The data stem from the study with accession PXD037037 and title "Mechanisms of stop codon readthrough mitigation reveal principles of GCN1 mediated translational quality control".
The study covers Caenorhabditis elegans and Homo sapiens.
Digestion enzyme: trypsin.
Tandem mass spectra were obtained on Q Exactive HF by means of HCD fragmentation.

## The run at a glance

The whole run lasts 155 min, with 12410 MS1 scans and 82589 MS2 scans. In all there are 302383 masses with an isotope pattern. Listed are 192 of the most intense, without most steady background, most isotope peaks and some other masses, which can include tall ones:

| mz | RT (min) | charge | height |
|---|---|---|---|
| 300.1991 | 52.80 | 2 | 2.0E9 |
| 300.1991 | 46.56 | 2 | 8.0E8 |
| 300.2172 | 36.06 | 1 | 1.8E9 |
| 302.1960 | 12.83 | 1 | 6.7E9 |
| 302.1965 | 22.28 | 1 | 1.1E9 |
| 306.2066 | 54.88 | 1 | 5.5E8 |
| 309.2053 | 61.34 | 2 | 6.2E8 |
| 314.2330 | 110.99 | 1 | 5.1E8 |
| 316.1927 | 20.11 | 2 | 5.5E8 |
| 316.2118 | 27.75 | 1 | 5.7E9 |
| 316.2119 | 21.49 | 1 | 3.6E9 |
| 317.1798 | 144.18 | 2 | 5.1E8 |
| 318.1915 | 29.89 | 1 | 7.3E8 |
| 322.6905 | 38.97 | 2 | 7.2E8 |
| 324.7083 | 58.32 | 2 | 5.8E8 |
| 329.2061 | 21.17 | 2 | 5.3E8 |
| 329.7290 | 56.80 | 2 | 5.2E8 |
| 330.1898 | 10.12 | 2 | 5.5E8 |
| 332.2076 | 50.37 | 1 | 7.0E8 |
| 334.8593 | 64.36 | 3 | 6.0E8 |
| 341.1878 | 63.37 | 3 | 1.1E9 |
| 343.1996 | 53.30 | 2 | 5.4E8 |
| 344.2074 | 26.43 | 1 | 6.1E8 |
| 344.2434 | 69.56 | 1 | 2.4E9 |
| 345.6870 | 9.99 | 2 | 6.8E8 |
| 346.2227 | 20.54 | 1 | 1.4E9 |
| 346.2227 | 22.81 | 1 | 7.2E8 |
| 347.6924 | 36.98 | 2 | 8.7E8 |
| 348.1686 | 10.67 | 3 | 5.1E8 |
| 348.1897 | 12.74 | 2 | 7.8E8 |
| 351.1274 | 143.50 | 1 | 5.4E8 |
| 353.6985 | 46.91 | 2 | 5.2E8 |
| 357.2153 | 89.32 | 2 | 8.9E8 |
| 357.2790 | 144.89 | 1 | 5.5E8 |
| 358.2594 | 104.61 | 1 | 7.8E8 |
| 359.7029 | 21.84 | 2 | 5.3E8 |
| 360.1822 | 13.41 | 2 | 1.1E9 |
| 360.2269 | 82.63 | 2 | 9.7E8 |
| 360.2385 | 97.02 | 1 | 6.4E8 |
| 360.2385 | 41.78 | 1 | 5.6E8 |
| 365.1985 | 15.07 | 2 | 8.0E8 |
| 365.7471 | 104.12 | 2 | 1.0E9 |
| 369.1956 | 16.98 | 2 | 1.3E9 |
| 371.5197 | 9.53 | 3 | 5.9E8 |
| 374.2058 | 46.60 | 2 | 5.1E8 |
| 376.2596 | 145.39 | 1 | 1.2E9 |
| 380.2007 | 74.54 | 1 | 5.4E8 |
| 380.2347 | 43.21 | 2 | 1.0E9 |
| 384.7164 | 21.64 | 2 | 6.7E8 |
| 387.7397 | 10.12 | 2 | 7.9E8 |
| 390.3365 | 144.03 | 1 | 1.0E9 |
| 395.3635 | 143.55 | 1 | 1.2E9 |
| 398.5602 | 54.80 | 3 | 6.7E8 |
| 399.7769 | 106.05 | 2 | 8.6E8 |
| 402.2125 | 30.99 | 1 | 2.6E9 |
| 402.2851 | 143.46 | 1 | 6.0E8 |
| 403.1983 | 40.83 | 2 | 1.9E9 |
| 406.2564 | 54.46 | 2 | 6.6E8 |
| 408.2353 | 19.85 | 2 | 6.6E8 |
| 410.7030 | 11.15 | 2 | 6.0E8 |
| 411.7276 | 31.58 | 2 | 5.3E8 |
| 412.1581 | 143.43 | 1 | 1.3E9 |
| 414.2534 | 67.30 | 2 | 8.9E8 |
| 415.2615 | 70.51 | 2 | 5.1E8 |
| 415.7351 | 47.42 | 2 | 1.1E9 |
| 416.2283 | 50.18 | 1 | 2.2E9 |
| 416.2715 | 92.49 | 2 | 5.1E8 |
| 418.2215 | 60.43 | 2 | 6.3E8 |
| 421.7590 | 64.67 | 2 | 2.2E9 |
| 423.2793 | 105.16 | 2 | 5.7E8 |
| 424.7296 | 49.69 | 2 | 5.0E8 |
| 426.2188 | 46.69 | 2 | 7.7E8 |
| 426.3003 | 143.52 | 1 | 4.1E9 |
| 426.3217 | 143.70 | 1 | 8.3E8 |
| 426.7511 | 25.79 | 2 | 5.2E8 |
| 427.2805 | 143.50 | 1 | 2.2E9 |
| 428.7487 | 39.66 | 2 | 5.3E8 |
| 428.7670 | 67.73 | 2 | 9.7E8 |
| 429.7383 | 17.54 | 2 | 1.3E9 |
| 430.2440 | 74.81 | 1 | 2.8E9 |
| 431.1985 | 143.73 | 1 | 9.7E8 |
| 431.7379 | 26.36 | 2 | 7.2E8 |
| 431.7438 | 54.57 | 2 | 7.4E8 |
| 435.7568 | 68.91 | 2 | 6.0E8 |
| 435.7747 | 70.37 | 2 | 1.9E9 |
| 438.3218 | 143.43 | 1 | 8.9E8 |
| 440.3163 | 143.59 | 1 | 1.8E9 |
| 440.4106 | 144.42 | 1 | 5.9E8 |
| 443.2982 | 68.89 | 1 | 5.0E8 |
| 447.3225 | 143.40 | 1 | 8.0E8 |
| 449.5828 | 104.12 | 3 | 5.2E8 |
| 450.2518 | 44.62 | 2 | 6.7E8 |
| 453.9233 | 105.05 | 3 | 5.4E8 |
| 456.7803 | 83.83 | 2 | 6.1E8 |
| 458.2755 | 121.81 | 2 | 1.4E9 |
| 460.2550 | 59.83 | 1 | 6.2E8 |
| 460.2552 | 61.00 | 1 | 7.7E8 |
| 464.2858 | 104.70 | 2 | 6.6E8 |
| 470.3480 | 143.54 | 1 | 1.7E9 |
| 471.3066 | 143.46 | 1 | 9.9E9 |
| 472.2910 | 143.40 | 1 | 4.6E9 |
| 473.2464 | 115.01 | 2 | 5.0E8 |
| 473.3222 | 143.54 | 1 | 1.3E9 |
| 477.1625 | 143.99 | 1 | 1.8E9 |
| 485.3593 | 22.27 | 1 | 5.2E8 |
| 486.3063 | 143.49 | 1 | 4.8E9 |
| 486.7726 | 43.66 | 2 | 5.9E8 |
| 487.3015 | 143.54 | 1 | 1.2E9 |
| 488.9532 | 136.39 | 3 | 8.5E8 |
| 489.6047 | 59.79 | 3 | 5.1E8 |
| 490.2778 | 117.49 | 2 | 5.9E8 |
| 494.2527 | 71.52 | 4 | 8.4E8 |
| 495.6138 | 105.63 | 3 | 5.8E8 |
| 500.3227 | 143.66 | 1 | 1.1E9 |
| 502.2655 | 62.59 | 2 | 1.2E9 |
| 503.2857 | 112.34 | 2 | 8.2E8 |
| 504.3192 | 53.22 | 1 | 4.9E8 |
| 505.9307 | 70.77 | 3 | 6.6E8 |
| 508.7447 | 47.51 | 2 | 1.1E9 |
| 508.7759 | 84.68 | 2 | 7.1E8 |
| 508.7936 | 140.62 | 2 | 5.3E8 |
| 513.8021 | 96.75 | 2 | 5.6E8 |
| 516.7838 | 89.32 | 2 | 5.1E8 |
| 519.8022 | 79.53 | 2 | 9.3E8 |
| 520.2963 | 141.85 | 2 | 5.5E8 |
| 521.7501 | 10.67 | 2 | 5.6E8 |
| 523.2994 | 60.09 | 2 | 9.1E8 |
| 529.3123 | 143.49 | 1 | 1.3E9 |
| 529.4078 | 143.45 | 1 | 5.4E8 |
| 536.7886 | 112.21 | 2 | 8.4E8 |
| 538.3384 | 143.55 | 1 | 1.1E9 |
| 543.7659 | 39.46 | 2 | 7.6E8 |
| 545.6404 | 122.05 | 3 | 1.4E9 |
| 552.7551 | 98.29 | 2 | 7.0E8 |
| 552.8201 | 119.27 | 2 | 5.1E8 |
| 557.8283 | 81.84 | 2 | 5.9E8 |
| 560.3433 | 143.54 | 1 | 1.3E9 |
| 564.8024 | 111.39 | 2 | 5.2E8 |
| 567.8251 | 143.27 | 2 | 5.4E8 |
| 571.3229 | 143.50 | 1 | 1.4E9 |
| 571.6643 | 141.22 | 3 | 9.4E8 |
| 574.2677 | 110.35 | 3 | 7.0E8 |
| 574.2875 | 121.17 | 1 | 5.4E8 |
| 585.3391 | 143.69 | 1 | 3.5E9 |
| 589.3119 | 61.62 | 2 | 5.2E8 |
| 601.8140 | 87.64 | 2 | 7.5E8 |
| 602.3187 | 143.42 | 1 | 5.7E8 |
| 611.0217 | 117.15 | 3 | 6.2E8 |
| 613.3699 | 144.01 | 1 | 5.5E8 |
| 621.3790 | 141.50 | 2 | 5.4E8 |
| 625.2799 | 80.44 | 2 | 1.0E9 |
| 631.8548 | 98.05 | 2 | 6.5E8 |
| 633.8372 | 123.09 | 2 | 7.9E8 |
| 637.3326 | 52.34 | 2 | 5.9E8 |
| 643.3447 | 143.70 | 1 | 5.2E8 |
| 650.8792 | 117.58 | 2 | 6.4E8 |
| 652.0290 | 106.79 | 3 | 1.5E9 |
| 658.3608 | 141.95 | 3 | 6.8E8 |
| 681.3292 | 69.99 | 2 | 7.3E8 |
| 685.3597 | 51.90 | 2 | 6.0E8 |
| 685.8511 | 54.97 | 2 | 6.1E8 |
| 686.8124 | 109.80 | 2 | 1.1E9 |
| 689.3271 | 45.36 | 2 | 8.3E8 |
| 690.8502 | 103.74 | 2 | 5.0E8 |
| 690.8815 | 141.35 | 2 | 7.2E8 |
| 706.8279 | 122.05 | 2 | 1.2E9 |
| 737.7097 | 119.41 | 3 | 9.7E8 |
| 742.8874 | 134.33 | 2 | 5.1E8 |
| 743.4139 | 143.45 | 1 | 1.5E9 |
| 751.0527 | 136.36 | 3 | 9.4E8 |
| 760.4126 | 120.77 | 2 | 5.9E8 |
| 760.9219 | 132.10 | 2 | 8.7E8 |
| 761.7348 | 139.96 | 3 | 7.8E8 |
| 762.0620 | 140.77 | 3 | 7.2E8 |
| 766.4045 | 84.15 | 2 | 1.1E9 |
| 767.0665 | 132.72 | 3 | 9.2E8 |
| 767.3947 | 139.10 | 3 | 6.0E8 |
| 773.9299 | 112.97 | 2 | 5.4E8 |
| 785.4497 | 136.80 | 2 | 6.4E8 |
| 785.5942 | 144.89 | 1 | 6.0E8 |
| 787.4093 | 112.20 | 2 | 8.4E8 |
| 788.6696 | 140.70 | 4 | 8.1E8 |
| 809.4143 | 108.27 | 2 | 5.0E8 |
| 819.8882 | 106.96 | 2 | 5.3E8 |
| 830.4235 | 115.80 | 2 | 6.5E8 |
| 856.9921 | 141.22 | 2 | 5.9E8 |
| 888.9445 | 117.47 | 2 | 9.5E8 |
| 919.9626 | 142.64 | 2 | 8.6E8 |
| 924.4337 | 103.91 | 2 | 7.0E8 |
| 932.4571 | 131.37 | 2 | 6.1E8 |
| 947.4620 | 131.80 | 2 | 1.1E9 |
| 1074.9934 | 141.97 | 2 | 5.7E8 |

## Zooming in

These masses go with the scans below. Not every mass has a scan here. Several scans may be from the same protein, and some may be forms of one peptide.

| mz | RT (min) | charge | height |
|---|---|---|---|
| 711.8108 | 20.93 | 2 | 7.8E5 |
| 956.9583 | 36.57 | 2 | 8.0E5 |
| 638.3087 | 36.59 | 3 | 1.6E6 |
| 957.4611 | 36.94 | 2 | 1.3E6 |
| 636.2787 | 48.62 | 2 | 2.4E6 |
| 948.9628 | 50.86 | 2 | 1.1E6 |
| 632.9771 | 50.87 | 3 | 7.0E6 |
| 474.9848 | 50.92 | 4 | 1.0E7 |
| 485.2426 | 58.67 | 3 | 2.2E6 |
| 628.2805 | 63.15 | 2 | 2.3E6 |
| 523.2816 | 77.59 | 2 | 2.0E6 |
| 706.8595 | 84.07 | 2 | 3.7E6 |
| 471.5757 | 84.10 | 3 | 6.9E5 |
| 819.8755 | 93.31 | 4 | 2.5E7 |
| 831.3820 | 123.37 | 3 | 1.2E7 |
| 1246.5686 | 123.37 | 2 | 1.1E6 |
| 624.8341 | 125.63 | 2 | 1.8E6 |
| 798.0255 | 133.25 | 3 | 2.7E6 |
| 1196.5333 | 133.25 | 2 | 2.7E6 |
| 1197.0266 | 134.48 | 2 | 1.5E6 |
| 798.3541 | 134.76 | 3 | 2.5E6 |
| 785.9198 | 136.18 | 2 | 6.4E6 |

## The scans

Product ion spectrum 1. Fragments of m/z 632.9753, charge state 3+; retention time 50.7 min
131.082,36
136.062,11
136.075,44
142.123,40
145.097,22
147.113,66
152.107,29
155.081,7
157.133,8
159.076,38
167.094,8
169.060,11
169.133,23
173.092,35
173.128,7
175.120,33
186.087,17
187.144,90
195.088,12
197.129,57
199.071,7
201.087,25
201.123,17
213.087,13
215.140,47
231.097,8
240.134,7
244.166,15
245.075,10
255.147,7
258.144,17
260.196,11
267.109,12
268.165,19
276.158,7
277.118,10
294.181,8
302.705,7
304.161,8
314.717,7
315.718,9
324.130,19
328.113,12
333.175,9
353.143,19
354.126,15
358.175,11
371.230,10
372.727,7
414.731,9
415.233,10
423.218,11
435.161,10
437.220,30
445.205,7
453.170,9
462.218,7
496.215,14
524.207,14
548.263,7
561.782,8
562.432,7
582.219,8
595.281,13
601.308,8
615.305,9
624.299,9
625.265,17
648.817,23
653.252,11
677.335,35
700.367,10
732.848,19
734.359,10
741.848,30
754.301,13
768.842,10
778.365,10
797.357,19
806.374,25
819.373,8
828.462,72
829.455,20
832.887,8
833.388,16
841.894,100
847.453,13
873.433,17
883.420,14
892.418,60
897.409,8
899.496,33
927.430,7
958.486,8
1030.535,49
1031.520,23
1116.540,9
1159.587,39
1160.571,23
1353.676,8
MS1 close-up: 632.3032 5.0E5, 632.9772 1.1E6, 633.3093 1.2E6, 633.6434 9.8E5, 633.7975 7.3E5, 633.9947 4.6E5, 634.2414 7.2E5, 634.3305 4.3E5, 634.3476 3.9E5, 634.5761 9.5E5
Best hit: LTAEEGHEMAPLREGEK
Chance of being right: 99%
Protein: Uncharacterized transporter slc-17.2 (C38C10.2, Q03567)
Peaks accounted for:
ion	m/z
y15++	841.894
a2	187.144
y7	828.462
y1	147.113
y16++	892.418
b2-H2O	197.129
y9	1030.535
b2	215.140
y10	1159.587
y12++	677.335
int TA	173.092
y8	899.496
y13++	741.848
y14++	806.374
int AE	201.087
y11++	648.817
int TA-CO	145.097
y13-H2O++	732.848
int EGH	324.130
y14-H2O++	797.357
b3-H2O	268.165
y2-H2O	258.144
y15-NH3++	833.388
y16-H2O++	883.420
y16+++	595.281
int HE	267.109
int GH	195.088
y7++	414.731
y3	333.175
y12	1353.676
y3++	167.094
y15-H2O++	832.887
int TA-H2O	155.081
y2	276.158
y4	462.218

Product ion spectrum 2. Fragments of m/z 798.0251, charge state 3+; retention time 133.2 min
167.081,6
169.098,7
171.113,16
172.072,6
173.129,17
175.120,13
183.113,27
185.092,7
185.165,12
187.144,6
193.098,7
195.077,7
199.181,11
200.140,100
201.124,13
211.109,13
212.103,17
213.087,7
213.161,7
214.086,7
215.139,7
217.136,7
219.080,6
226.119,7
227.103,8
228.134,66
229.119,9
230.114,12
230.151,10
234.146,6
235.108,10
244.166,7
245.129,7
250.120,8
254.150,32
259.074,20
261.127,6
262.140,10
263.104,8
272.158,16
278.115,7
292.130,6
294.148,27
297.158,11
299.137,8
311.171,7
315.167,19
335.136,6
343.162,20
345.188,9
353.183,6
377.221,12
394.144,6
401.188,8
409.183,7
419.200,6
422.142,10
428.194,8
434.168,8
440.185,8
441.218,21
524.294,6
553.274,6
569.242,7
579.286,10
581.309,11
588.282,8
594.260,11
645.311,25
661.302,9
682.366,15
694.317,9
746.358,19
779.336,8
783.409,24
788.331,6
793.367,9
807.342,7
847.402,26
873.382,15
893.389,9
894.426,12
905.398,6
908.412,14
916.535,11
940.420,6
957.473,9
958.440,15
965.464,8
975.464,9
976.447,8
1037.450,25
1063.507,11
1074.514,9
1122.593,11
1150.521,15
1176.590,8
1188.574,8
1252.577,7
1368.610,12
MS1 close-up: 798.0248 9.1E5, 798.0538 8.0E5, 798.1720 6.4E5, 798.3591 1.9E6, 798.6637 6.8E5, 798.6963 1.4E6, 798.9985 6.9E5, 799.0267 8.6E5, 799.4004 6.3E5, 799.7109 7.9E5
Best hit: NIDFNGYSTQNYQTTGFFM[+15.9949]K
Chance of being right: 99%
Protein: CUB_2 domain-containing protein (CELE_F54E2.1, Q9TXK1)
Peaks accounted for:
ion	m/z
a2	200.140
b2	228.134
y2	294.148
y7	847.402
y5	645.311
y7-CH4SO	783.409
y3	441.218
b3	343.162
a3	315.167
y6	746.358
y8-NH3	958.440
b2-NH3	211.109
y3-CH4SO	377.221
y5-CH4SO	581.309
y2-CH4SO	230.151
y8	975.464
b8-H2O	893.389
b6	661.302
int DFNG	434.168
y10-CH4SO	1188.574
y4	588.282
y10	1252.577
b7-NH3	807.342
int NGY	335.136

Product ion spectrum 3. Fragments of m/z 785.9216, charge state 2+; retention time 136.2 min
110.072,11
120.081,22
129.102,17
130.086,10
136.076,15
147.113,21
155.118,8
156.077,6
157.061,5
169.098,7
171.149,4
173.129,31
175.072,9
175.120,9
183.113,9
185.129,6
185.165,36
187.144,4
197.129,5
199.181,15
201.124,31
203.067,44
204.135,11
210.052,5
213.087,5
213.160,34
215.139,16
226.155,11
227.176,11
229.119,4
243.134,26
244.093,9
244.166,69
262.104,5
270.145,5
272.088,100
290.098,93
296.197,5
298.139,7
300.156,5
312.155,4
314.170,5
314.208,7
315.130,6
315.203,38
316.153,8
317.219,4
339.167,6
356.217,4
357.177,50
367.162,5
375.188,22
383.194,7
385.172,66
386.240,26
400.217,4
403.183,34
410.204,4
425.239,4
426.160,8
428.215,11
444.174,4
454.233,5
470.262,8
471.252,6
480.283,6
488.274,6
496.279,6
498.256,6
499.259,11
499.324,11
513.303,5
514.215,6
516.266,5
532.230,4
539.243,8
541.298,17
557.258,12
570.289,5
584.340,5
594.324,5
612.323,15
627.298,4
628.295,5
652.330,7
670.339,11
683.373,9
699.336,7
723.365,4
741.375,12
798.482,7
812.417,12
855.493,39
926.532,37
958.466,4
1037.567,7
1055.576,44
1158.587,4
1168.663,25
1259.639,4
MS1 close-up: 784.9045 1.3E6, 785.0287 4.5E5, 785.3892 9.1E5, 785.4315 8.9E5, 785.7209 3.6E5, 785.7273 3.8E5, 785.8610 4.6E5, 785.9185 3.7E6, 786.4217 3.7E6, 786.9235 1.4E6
Best hit: SDSIIEAGGELLAAPK
Chance of being right: 99%
Protein: Probable replication factor A 73 kDa subunit (rpa-1, Q19537)
Peaks accounted for:
ion	m/z
b3-H2O	272.088
b3	290.098
y2	244.166
b4-H2O	385.172
int GGEL	357.177
y11	1055.576
b2	203.067
y9	855.493
y3	315.203
y10	926.532
b4	403.183
int SI-CO	173.129
int SI	201.124
y4	386.240
int IE	243.134
y12	1168.663
a4	375.188
y1	147.113
y1-H2O	129.102
int IE-CO	215.139
int II-CO	199.181
y2-H2O	226.155
y5	499.324
int II	227.176
y1-NH3	130.086
int GGE	244.093
int SI-H2O	183.113
a2	175.072
int DSI	316.153
int DSI-H2O	298.139
int SII	314.208
y11-H2O	1037.567
int AP	169.098
a5	488.274
b5-H2O	498.256
int LA	185.129
int EAGG	315.130
b5	516.266
int IEA	314.170
int SII-H2O	296.197
int GEL	300.156
a3	262.104
int IIE	356.217
b6-H2O	627.298

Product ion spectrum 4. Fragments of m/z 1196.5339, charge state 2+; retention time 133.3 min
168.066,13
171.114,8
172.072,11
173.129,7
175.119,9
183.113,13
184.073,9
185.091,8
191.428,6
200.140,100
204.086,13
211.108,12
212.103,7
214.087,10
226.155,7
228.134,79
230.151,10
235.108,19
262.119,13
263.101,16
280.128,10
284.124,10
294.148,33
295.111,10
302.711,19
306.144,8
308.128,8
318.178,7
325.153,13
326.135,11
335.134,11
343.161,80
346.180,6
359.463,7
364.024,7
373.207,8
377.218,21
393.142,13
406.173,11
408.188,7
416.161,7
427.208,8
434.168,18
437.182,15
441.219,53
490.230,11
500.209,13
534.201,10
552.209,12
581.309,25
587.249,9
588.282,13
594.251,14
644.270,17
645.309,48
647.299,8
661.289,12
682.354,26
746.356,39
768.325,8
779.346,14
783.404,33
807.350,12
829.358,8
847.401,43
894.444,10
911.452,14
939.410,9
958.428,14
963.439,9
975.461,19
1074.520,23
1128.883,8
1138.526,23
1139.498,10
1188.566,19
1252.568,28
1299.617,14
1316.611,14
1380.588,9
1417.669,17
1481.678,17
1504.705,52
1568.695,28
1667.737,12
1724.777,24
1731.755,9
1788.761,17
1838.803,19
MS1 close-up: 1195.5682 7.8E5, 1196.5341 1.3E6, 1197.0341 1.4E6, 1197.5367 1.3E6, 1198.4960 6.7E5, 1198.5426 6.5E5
The same neutral mass as scan 2, at another charge and at about the same time. The peaks in common include that scan's y2, y3, y4, y5, y6, y7, y8 and y10.
Best hit: NIDFNGYSTQNYQTTGFFM[+15.9949]K
Chance of being right: 99%
Protein: CUB_2 domain-containing protein (CELE_F54E2.1, Q9TXK1)
Peaks accounted for:
ion	m/z
a2	200.140
b3	343.161
b2	228.134
y3	441.219
y13-CH4SO	1504.705
y5	645.309
y7	847.401
y6	746.356
y7-CH4SO	783.404
y2	294.148
y13	1568.695
y10	1252.568
y6-CH4SO	682.354
y5-CH4SO	581.309
y9-CH4SO	1074.520
y9	1138.526
y3-CH4SO	377.218
int DF-CO	235.108
y10-CH4SO	1188.566
y8	975.461
int DFNG	434.168
y12-CH4SO	1417.669
b6-NH3	644.270
y15	1788.761
y12	1481.678
int DF	263.101
y8-NH3	958.428
int FN	262.119
y4	588.282
b3-H2O	325.153
b6	661.289
b2-NH3	211.108
int NGY	335.134
int QNY	406.173
b4	490.230
int NG	172.072
b3-NH3	326.135
y19++	1139.498
int FM[+15.9949]	295.111
y2-CH4SO	230.151
y14	1731.755
b5-NH3	587.249
int TGF	306.144

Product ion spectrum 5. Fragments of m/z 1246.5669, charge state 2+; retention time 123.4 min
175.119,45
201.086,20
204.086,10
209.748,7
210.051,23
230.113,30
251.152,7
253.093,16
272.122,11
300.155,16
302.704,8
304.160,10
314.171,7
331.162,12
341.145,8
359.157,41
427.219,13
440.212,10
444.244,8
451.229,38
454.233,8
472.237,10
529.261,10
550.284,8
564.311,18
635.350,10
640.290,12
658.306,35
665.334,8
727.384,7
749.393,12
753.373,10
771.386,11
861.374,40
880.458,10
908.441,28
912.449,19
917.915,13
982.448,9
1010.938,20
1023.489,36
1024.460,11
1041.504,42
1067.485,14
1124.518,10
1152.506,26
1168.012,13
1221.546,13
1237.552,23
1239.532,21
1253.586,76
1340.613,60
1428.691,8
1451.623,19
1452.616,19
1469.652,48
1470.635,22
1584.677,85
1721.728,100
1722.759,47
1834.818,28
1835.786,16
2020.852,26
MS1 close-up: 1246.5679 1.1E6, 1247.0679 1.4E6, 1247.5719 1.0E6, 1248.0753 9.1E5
Best hit: SAAELGELHDESPDEYNAIFER
Chance of being right: 99%
Protein: Probable replication factor A 73 kDa subunit (rpa-1, Q19537)
Peaks accounted for:
ion	m/z
y14	1721.728
y13	1584.677
y10	1253.586
y11	1340.613
y12	1469.652
y1	175.119
y8	1041.504
b4	359.157
y14++	861.374
y3	451.229
b10	1023.489
b7	658.306
b3	230.113
b9	908.441
y15	1834.818
b11	1152.506
y17	2020.852
p-H2O++	1237.552
b12	1239.532
int AE	201.086
y17++	1010.938
y12-NH3	1452.616
b14	1451.623
y7	912.449
y4	564.311
int ELG	300.155
int HD	253.093
y18++	1067.485
y15++	917.915
b12-H2O	1221.546
b7-H2O	640.290
a4	331.162
y6	749.393
b8	771.386
y8-NH3	1024.460
int AAE	272.122
y2	304.160
y5	635.350
a11	1124.518
b8-H2O	753.373
b5	472.237
b6	529.261
y16++	982.448
b5-H2O	454.233
b4-H2O	341.145
a5	444.244
int AEL	314.171
int LH	251.152

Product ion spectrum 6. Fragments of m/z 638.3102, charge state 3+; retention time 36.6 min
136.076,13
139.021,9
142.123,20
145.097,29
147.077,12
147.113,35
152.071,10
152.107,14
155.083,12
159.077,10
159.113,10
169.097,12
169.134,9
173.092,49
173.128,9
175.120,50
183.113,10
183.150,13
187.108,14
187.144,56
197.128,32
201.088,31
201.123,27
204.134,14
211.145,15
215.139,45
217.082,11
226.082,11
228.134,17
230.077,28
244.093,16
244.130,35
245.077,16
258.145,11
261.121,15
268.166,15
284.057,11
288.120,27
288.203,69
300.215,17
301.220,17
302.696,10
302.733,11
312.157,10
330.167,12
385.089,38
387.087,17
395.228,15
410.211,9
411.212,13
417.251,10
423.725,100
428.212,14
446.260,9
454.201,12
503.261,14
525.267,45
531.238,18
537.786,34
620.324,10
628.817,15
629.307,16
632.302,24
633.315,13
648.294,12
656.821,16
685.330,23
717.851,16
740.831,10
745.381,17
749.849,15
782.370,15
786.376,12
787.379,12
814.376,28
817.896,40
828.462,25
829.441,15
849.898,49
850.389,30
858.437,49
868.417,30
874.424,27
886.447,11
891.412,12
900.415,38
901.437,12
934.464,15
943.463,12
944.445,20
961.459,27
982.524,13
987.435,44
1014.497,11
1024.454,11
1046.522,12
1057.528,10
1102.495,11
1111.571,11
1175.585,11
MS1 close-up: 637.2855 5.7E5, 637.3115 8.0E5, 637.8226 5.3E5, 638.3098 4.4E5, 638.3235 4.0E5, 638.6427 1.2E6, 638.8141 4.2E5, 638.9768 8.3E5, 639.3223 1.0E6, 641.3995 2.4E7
Relative to scan 1, the neutral mass is about 16.00 Da heavier. Recurring here: scan 1's b2, y1 and y7. Moved by the same mass, divided by the ion's charge: that scan's y9 to 1046.522, y10 to 1175.585, y11++ to 656.821, y12++ to 685.330, y13++ to 749.849.
Best hit: LTAEEGHEM[+15.9949]APLREGEK
Chance of being right: 99%
Protein: Uncharacterized transporter slc-17.2 (C38C10.2, Q03567)
Peaks accounted for:
ion	m/z
a2	187.144
y15++	849.898
b2	215.139
y15-CH4SO++	817.896
y16++	900.415
y1	147.113
b2-H2O	197.128
y16-CH4SO++	868.417
y14++	814.376
y7	828.462
p-H2O+++	632.302
y12++	685.330
y11++	656.821
b13-NH3++	717.851
y13++	749.849
b14-NH3++	782.370
b3-H2O	268.166
b12++	648.294
y16-H2O++	891.412
y9	1046.522
y10	1175.585
y2-H2O	258.145
y10-CH4SO	1111.571
y13-H2O++	740.831

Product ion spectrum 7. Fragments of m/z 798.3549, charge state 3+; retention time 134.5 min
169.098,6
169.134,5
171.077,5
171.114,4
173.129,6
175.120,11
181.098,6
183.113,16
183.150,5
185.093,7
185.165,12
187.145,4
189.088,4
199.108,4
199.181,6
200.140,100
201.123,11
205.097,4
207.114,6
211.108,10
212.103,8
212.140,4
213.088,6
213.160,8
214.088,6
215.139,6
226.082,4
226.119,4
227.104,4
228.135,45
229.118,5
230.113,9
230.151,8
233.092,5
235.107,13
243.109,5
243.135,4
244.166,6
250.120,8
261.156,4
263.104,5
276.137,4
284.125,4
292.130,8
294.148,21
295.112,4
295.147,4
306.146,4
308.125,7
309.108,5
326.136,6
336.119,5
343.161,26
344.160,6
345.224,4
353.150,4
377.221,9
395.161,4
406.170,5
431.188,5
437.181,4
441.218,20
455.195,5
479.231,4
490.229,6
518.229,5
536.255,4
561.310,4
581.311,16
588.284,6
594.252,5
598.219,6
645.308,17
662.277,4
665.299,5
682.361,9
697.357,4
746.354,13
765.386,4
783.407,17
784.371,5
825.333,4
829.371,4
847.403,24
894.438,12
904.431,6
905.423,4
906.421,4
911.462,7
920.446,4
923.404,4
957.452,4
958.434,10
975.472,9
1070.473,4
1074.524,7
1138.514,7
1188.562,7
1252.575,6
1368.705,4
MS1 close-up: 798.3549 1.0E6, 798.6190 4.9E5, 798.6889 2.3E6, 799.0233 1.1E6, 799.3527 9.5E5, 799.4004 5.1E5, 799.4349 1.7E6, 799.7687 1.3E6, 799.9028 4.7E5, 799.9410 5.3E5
Compared with scan 2, this peptide measures about 0.99 Da heavier. Shared peaks include that scan's y2, y3, y4, y5, y6, y7, y8 and y10. Shifted by that mass: that scan's b6 to 662.277.
Best hit: NIDFN[+0.9840]GYSTQNYQTTGFFM[+15.9949]K
Chance of being right: 90%
Protein: CUB_2 domain-containing protein (CELE_F54E2.1, Q9TXK1)
Peaks accounted for:
ion	m/z
a2	200.140
b2	228.135
b3	343.161
y7	847.403
y2	294.148
y3	441.218
y5	645.308
y7-CH4SO	783.407
y5-CH4SO	581.311
int DF-CO	235.107
y6	746.354
int ID-CO	201.123
b2-NH3	211.108
y8-NH3	958.434
y3-CH4SO	377.221
int TQ	230.113
y6-CH4SO	682.361
y8	975.472
int YQ	292.130
int TQ-H2O	212.103
y2-CH4SO	230.151
y9-CH4SO	1074.524
y8-CH4SO	911.462
y10-CH4SO	1188.562
y9	1138.514
int GYS	308.125
y4	588.284
y10	1252.575
b3-NH3	326.136
b4	490.229
int DF	263.104
int QNY	406.170
int QN	243.109
int ST-H2O	171.077
int N[+0.9840]GY	336.119
int STQN	431.188
int ID	229.118
y8-H2O	957.452
int TGF	306.146
y8-H2O++	479.231
y2-H2O	276.137
int ST	189.088
b6	662.277
b7	825.333
int FM[+15.9949]	295.112
int GF	205.097

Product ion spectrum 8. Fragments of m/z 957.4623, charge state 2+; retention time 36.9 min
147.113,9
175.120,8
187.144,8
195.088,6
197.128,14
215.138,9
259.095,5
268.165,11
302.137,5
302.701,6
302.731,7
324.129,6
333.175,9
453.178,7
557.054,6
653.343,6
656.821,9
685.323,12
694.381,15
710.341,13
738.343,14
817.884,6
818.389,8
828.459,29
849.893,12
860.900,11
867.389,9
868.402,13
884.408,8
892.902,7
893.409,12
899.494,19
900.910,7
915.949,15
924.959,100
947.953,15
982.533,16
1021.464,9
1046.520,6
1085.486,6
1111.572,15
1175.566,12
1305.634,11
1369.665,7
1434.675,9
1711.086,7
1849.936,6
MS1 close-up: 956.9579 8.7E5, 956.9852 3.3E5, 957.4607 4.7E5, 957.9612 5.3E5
Best hit: LTAEEGHEM[+15.9949]APLREGEK via the M+1 peak
Chance of being right: 99%
Protein: Uncharacterized transporter slc-17.2 (C38C10.2, Q03567)
Peaks accounted for:
ion	m/z
p-CH4SO++	924.959
y7	828.459
y8	899.494
y9-CH4SO	982.533
y10-CH4SO	1111.572
p-H2O++	947.953
b2-H2O	197.128
b7	738.343
y15++	849.893
y10	1175.566
y12++	685.323
b3-H2O	268.165
b2	215.138
y3	333.175
b10-CH4SO	1021.464
y11++	656.821
y1	147.113
b13-NH3	1434.675
b8	867.389
a2	187.144
y12	1369.665
y9	1046.520
int EGH	324.129
int TAE	302.137

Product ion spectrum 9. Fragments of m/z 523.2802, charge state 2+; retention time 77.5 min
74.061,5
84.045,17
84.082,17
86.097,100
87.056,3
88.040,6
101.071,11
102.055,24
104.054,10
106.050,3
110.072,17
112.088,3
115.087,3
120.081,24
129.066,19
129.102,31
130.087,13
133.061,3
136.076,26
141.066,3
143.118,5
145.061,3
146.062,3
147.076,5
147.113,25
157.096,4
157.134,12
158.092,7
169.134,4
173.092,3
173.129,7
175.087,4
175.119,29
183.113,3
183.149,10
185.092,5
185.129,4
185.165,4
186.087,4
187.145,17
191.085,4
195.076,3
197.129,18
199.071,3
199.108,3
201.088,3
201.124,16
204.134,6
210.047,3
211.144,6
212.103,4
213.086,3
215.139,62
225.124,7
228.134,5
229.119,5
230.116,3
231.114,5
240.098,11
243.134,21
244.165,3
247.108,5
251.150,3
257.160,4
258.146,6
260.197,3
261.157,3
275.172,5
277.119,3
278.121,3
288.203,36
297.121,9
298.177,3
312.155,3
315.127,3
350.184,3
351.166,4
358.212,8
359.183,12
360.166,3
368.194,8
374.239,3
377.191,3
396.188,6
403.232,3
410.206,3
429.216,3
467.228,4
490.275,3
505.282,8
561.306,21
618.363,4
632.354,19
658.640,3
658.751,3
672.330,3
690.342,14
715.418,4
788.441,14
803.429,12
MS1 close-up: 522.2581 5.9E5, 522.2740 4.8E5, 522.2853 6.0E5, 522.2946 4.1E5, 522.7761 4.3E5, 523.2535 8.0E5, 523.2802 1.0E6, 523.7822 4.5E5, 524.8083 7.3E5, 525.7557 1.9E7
Best hit: ELLESADIR
Chance of being right: 80%
Also possible: something else (confidence 20%)
Protein: DNA mismatch repair proteins mutS family domain-containing protein (msh-2, Q9TXR4), if the peptide is right
Peaks accounted for:
ion	m/z
imm. L/I	86.097
a2	215.139
y2	288.203
y1	175.119
a1	102.055
b2	243.134
y5	561.306
imm. E-H2O	84.045
y6	690.342
y7	803.429
b2-H2O	225.124
y1-NH3	158.092
imm. D	88.040
imm. R-NH3	112.088
y3	403.232
y6-H2O	672.330

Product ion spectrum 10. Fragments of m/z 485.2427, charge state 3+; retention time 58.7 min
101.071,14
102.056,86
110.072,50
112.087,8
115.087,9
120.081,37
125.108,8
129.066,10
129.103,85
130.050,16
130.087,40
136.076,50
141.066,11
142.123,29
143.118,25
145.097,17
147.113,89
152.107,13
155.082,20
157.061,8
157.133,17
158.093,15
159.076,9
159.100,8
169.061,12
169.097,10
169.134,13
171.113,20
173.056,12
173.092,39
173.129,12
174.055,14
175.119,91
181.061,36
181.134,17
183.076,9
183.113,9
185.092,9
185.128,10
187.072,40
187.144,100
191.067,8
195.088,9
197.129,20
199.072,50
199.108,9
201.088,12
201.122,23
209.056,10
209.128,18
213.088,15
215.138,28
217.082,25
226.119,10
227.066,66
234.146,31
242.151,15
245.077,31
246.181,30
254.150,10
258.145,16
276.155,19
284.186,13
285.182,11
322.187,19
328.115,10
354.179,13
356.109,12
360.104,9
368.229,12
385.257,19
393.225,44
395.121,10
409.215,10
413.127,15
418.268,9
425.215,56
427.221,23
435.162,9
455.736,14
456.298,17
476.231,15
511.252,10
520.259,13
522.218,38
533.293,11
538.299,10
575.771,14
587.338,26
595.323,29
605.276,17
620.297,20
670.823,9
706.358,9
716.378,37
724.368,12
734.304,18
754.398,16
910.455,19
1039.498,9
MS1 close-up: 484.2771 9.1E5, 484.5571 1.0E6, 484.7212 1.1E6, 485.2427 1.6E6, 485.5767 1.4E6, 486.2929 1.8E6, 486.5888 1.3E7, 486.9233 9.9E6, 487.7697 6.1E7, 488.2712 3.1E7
Relative to scan 1, this peptide measures about 443.20 Da lighter. Recurring here: scan 1's b2. Shifted by that mass, divided by the ion's charge: that scan's y7 to 385.257 (y3 here), y8 to 456.298 (y4 here), y9 to 587.338 (y5 here), y10 to 716.378 (y6 here), y11++ to 427.221 (y7++ here).
Best hit: LTAEEGHEMAPLR
Chance of being right: 99%
Protein: Uncharacterized transporter slc-17.2 (C38C10.2, Q03567)
Peaks accounted for:
ion	m/z
a2	187.144
y1	175.119
imm. E	102.056
imm. H	110.072
y6	716.378
b2	215.138
y5	587.338
y7++	427.221
y11++	620.297
b2-H2O	197.129
y8	910.455
y3	385.257
y4	456.298
y1-NH3	158.093
y8++	455.736
y10-H2O++	575.771
y9++	520.259
y3-NH3	368.229
y9-H2O++	511.252
y9	1039.498
y12++	670.823
imm. R-NH3	112.087

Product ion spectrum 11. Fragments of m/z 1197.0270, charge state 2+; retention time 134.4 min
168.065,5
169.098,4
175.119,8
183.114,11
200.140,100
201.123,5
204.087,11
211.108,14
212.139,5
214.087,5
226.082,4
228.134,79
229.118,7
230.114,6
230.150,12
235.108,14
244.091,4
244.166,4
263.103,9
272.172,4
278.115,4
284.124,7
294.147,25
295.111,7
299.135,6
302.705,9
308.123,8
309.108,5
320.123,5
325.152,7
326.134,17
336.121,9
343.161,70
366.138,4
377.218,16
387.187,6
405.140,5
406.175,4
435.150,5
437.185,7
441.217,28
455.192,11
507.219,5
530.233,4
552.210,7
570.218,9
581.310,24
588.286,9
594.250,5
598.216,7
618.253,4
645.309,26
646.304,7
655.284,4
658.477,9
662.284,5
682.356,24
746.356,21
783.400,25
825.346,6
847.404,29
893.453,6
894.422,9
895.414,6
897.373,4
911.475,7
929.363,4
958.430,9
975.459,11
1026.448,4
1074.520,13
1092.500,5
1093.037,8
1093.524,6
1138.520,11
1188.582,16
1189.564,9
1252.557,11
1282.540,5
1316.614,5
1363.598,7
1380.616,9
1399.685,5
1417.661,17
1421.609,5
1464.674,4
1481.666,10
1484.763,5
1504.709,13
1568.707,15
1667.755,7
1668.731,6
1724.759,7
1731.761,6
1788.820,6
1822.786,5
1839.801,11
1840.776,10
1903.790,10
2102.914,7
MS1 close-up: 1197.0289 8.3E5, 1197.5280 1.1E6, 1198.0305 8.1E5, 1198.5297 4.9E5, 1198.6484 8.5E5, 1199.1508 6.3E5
The same neutral mass as scan 7, at another charge and at about the same time. Recurring here: scan 7's y3, y4, y5, y6, y7, y8, y9 and y10.
Best hit: NIDFN[+0.9840]GYSTQNYQTTGFFM[+15.9949]K
Chance of being right: 98%
Protein: CUB_2 domain-containing protein (CELE_F54E2.1, Q9TXK1)
Peaks accounted for:
ion	m/z
a2	200.140
b2	228.134
b3	343.161
y7	847.404
y3	441.217
y5	645.309
y2	294.147
y7-CH4SO	783.400
y5-CH4SO	581.310
y6-CH4SO	682.356
y6	746.356
b3-NH3	326.134
y3-CH4SO	377.218
y13	1568.707
b2-NH3	211.108
int DF-CO	235.108
y13-CH4SO	1504.709
y9-CH4SO	1074.520
y2-CH4SO	230.150
y10	1252.557
y8	975.459
y9	1138.520
y12	1481.666
y16	1903.790
y8-NH3	958.430
int DF	263.103
y11	1380.616
y4	588.286
int N[+0.9840]GY	336.121
int GYS	308.123
int FM[+15.9949]	295.111
b3-H2O	325.152
int ID	229.118
y11-NH3	1363.598
b7	825.346
y14	1731.761
y15	1788.820
int TQ	230.114
int DFN[+0.9840]G	435.150
b6	662.284
int FN[+0.9840]G	320.123
int ID-CO	201.123
int TQNY	507.219
int NY	278.115
int QNY	406.175
y12-NH3	1464.674

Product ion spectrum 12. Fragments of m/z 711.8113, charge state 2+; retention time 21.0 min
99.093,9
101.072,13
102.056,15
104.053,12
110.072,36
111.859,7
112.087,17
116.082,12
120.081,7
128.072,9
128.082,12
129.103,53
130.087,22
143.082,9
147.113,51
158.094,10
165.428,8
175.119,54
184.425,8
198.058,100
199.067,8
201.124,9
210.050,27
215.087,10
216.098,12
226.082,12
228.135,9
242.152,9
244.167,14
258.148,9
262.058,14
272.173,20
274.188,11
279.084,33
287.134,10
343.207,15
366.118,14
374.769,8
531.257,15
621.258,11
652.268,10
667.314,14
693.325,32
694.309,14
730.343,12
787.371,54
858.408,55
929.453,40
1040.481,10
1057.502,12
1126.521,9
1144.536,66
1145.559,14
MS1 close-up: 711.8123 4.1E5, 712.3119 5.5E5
Best hit: MM[+15.9949]SQAAGGSNEAPR
Chance of being right: 80%
Also possible: M[+15.9949]MSQAAGGSNEAPR (confidence 15%)
These differ only in where the modification sits.
Protein: Probable replication factor A 73 kDa subunit (rpa-1, Q19537)
Fragments explained for the leading candidate:
ion	m/z
y12	1144.536
y9	858.408
y8	787.371
y1	175.119
y10	929.453
b2	279.084
y2	272.173
imm. R-NH3	112.087
y3	343.207
imm. E	102.056
b3	366.118
imm. Q	101.072
imm. M	104.053
y11	1057.502
y7	730.343
y11-NH3	1040.481
y1-NH3	158.094
b2-CH4SO	215.087
int SQA	287.134
y12-H2O	1126.521

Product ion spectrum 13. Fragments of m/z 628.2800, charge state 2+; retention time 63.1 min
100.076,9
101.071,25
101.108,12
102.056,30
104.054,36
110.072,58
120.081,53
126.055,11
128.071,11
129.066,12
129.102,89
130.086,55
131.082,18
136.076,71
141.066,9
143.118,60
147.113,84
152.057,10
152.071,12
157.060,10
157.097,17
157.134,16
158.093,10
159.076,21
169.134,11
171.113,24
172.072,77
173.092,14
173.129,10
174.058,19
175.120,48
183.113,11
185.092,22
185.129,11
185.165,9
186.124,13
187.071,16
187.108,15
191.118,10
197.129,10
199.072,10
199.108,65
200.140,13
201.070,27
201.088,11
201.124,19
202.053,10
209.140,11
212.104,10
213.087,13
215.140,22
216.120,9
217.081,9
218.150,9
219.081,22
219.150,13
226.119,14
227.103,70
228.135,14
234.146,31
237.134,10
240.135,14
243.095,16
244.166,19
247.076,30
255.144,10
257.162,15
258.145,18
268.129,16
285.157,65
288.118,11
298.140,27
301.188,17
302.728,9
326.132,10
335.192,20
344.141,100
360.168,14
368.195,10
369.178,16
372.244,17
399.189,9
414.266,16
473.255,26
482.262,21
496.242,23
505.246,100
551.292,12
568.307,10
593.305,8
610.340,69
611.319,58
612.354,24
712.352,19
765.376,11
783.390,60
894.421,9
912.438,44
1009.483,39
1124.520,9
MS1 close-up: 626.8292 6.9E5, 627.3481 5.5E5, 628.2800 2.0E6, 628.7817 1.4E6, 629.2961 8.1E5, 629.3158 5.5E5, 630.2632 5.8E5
Best hit: MDPEATEFTSK
Chance of being right: 99%
Protein: Probable replication factor A 73 kDa subunit (rpa-1, Q19537)
Peaks accounted for:
ion	m/z
y9++	505.246
y1-H2O	129.102
y1	147.113
y7	783.390
y1-NH3	130.086
imm. F	120.081
y8	912.438
y9	1009.483
imm. M	104.054
y2	234.146
b2	247.076
imm. E	102.056
int PEA	298.140
y9-H2O++	496.242
a2	219.081
y4	482.262
y3	335.192
y6	712.352
imm. K	101.108
y7-H2O	765.376
y8-H2O	894.421
y10	1124.520
int PEAT	399.189

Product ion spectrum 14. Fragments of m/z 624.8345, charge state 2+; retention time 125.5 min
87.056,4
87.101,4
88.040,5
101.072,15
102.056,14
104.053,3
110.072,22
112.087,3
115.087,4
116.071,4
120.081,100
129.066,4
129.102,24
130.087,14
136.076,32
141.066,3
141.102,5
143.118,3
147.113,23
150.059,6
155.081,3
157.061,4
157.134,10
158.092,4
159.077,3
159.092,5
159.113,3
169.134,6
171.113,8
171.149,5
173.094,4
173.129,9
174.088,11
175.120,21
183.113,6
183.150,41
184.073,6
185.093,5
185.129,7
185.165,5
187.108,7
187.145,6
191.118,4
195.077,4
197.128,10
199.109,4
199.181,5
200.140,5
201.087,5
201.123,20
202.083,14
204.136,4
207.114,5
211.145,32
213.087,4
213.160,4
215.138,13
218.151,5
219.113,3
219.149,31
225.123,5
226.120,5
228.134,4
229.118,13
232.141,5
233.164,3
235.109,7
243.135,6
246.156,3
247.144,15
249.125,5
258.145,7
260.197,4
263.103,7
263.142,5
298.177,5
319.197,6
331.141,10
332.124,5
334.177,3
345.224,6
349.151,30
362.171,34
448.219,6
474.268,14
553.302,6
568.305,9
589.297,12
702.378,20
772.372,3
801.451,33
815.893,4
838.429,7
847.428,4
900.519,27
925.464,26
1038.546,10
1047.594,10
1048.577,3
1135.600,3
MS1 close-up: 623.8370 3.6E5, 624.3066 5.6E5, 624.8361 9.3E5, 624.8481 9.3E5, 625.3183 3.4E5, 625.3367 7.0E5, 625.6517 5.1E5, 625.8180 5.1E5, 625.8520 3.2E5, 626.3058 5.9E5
Best hit: NSFVVIDELGR
Chance of being right: 99%
Protein: DNA mismatch repair proteins mutS family domain-containing protein (msh-2, Q9TXR4)
Peaks accounted for:
ion	m/z
imm. F	120.081
y7	801.451
b3	349.151
y8	900.519
y1	175.120
y6	702.378
b2	202.083
y4	474.268
imm. E	102.056
y5	589.297
a2	174.088
y9	1047.594
b3-H2O	331.141
y3	345.224
b2-H2O	184.073
b4	448.219
imm. D	88.040
b3-NH3	332.124
y2	232.141
a1	87.056
y1-NH3	158.092
imm. R-NH3	112.087
int SFV	334.177

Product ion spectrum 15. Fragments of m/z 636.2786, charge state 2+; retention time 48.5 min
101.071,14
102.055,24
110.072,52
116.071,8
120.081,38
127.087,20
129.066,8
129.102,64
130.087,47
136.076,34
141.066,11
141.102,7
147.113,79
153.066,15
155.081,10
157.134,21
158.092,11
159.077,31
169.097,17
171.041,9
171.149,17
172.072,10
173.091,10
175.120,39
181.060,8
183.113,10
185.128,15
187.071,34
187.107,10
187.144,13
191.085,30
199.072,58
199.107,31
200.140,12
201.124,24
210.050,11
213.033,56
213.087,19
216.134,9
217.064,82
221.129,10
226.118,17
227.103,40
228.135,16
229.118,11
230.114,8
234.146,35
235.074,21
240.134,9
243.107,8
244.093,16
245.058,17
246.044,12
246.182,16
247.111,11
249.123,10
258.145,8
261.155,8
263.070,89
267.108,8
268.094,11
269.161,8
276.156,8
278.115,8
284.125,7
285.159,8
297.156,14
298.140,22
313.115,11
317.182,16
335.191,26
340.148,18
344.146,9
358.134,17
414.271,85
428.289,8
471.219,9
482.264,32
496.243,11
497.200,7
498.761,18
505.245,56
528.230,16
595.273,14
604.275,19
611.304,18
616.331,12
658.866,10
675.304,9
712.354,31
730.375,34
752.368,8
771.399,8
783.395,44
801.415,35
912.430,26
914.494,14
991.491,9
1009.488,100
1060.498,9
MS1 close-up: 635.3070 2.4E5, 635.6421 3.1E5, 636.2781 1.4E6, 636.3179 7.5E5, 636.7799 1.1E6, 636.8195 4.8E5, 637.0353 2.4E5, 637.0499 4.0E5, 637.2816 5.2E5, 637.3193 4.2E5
Relative to scan 13, the neutral mass is about 16.00 Da heavier. The peaks in common include scan 13's y2, y3, y4, y6, y7, y8, y9 and y9++. Shifted by that mass: that scan's b2 to 263.070.
Best hit: M[+15.9949]DPEATEFTSK
Chance of being right: 99%
Protein: Probable replication factor A 73 kDa subunit (rpa-1, Q19537)
Peaks accounted for:
ion	m/z
y9	1009.488
b2	263.070
y1	147.113
y1-H2O	129.102
b2-CH4SO	199.072
y9++	505.245
y1-NH3	130.087
y7	783.395
imm. F	120.081
y2	234.146
y4	482.264
y6	712.354
y3	335.191
y8	912.430
imm. E	102.055
int PEA	298.140
a2	235.074
p-CH4SO++	604.275
y5	611.304
b2-H2O	245.058
y3-H2O	317.182
int PEATE	528.230
y5-H2O++	297.156
y9-H2O++	496.243
y2-H2O	216.134
int PEATEF	675.304
y9-H2O	991.491

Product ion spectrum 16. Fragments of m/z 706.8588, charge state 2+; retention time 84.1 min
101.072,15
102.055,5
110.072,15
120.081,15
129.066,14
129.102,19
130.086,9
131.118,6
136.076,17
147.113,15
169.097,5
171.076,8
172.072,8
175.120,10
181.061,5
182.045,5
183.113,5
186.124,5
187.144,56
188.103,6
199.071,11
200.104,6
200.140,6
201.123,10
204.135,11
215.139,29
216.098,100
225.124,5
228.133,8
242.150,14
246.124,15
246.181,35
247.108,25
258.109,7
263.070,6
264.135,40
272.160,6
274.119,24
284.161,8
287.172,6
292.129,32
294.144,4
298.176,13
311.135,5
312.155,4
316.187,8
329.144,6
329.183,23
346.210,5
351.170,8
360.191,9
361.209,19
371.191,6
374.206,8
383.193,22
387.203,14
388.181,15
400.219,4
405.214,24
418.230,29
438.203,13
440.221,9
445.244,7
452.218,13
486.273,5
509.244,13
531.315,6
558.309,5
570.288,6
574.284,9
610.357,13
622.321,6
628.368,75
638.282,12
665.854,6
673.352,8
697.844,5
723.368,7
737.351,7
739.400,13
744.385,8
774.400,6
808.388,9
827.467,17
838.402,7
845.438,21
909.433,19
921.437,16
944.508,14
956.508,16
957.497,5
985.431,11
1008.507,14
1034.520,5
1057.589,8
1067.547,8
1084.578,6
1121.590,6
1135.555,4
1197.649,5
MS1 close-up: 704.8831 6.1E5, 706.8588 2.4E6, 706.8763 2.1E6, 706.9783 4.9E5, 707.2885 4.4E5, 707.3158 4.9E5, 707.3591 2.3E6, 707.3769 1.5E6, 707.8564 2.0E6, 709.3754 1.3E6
Best hit: QYIVTAVEASM[+15.9949]GK
Chance of being right: 99%
Protein: Uncharacterized transporter slc-17.2 (C38C10.2, Q03567)
Peaks accounted for:
ion	m/z
a2	264.135
b2	292.129
b2-H2O	274.119
b3	405.214
y9-CH4SO	845.438
y9	909.433
y1-H2O	129.102
imm. Y	136.076
y1	147.113
a1	101.072
b3-H2O	387.203
y10	1008.507
y10-CH4SO	944.508
y4	438.203
y5	509.244
y6	638.282
y2	204.135
y1-NH3	130.086
y6-CH4SO	574.284
y8	808.388
y3	351.170
y11-CH4SO	1057.589
y8-CH4SO	744.385
y4-CH4SO	374.206
y7-CH4SO	673.352
y7	737.351
y5-CH4SO	445.244
int VTA	272.160
y3-CH4SO	287.172
int AVEA	371.191
y11	1121.590
b9-H2O	957.497
y6-NH3++	311.135
b4-H2O	486.273
y2-H2O	186.124
imm. E	102.055
Probable co-eluting peptide: TLTIM[+15.9949]DTGIGM[+15.9949]TK, charge 2, m/z 707.35; its peaks: b2 215.139, b3 316.187, y4 452.218, y6 622.321, y7 723.368, y8 838.402, y9 985.431

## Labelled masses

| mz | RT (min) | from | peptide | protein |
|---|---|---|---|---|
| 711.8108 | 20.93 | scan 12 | MM[+15.9949]SQAAGGSNEAPR (site uncertain) | rpa-1 |
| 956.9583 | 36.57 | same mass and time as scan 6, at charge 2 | LTAEEGHEM[+15.9949]APLREGEK | C38C10.2 |
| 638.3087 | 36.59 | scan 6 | LTAEEGHEM[+15.9949]APLREGEK | C38C10.2 |
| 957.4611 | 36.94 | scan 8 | LTAEEGHEM[+15.9949]APLREGEK via the M+1 peak | C38C10.2 |
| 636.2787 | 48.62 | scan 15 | M[+15.9949]DPEATEFTSK | rpa-1 |
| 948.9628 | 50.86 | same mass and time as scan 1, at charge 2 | LTAEEGHEMAPLREGEK | C38C10.2 |
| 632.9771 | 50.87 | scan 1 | LTAEEGHEMAPLREGEK | C38C10.2 |
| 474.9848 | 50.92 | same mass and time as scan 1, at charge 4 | LTAEEGHEMAPLREGEK | C38C10.2 |
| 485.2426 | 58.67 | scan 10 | LTAEEGHEMAPLR | C38C10.2 |
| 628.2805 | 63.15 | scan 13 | MDPEATEFTSK | rpa-1 |
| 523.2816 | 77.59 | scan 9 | ELLESADIR (uncertain) | msh-2, if the peptide is right |
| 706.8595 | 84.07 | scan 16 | QYIVTAVEASM[+15.9949]GK | C38C10.2 |
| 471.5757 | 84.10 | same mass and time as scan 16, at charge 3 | QYIVTAVEASM[+15.9949]GK | C38C10.2 |
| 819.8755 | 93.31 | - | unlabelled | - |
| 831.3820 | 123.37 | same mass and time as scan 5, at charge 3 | SAAELGELHDESPDEYNAIFER | rpa-1 |
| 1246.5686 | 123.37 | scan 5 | SAAELGELHDESPDEYNAIFER | rpa-1 |
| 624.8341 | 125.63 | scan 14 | NSFVVIDELGR | msh-2 |
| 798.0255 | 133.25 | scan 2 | NIDFNGYSTQNYQTTGFFM[+15.9949]K | CUB_2 domain-containing protein (Q9TXK1) |
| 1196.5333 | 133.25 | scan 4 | NIDFNGYSTQNYQTTGFFM[+15.9949]K | CUB_2 domain-containing protein (Q9TXK1) |
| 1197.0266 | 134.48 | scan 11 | NIDFN[+0.9840]GYSTQNYQTTGFFM[+15.9949]K | CUB_2 domain-containing protein (Q9TXK1) |
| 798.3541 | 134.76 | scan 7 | NIDFN[+0.9840]GYSTQNYQTTGFFM[+15.9949]K | CUB_2 domain-containing protein (Q9TXK1) |
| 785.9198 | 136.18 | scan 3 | SDSIIEAGGELLAAPK | rpa-1 |

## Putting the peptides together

- Scans 1, 6, 8, 10 and 16: 3 peptides of Uncharacterized transporter slc-17.2 (C38C10.2, Q03567). These scans cover residues 242-254 and 471-487 of its 493 residues.
- Scans 3, 5, 12, 13 and 15: 4 peptides of Probable replication factor A 73 kDa subunit (rpa-1, Q19537). These scans cover residues 320-335, 363-373, 466-479 and 579-600 of its 655 residues.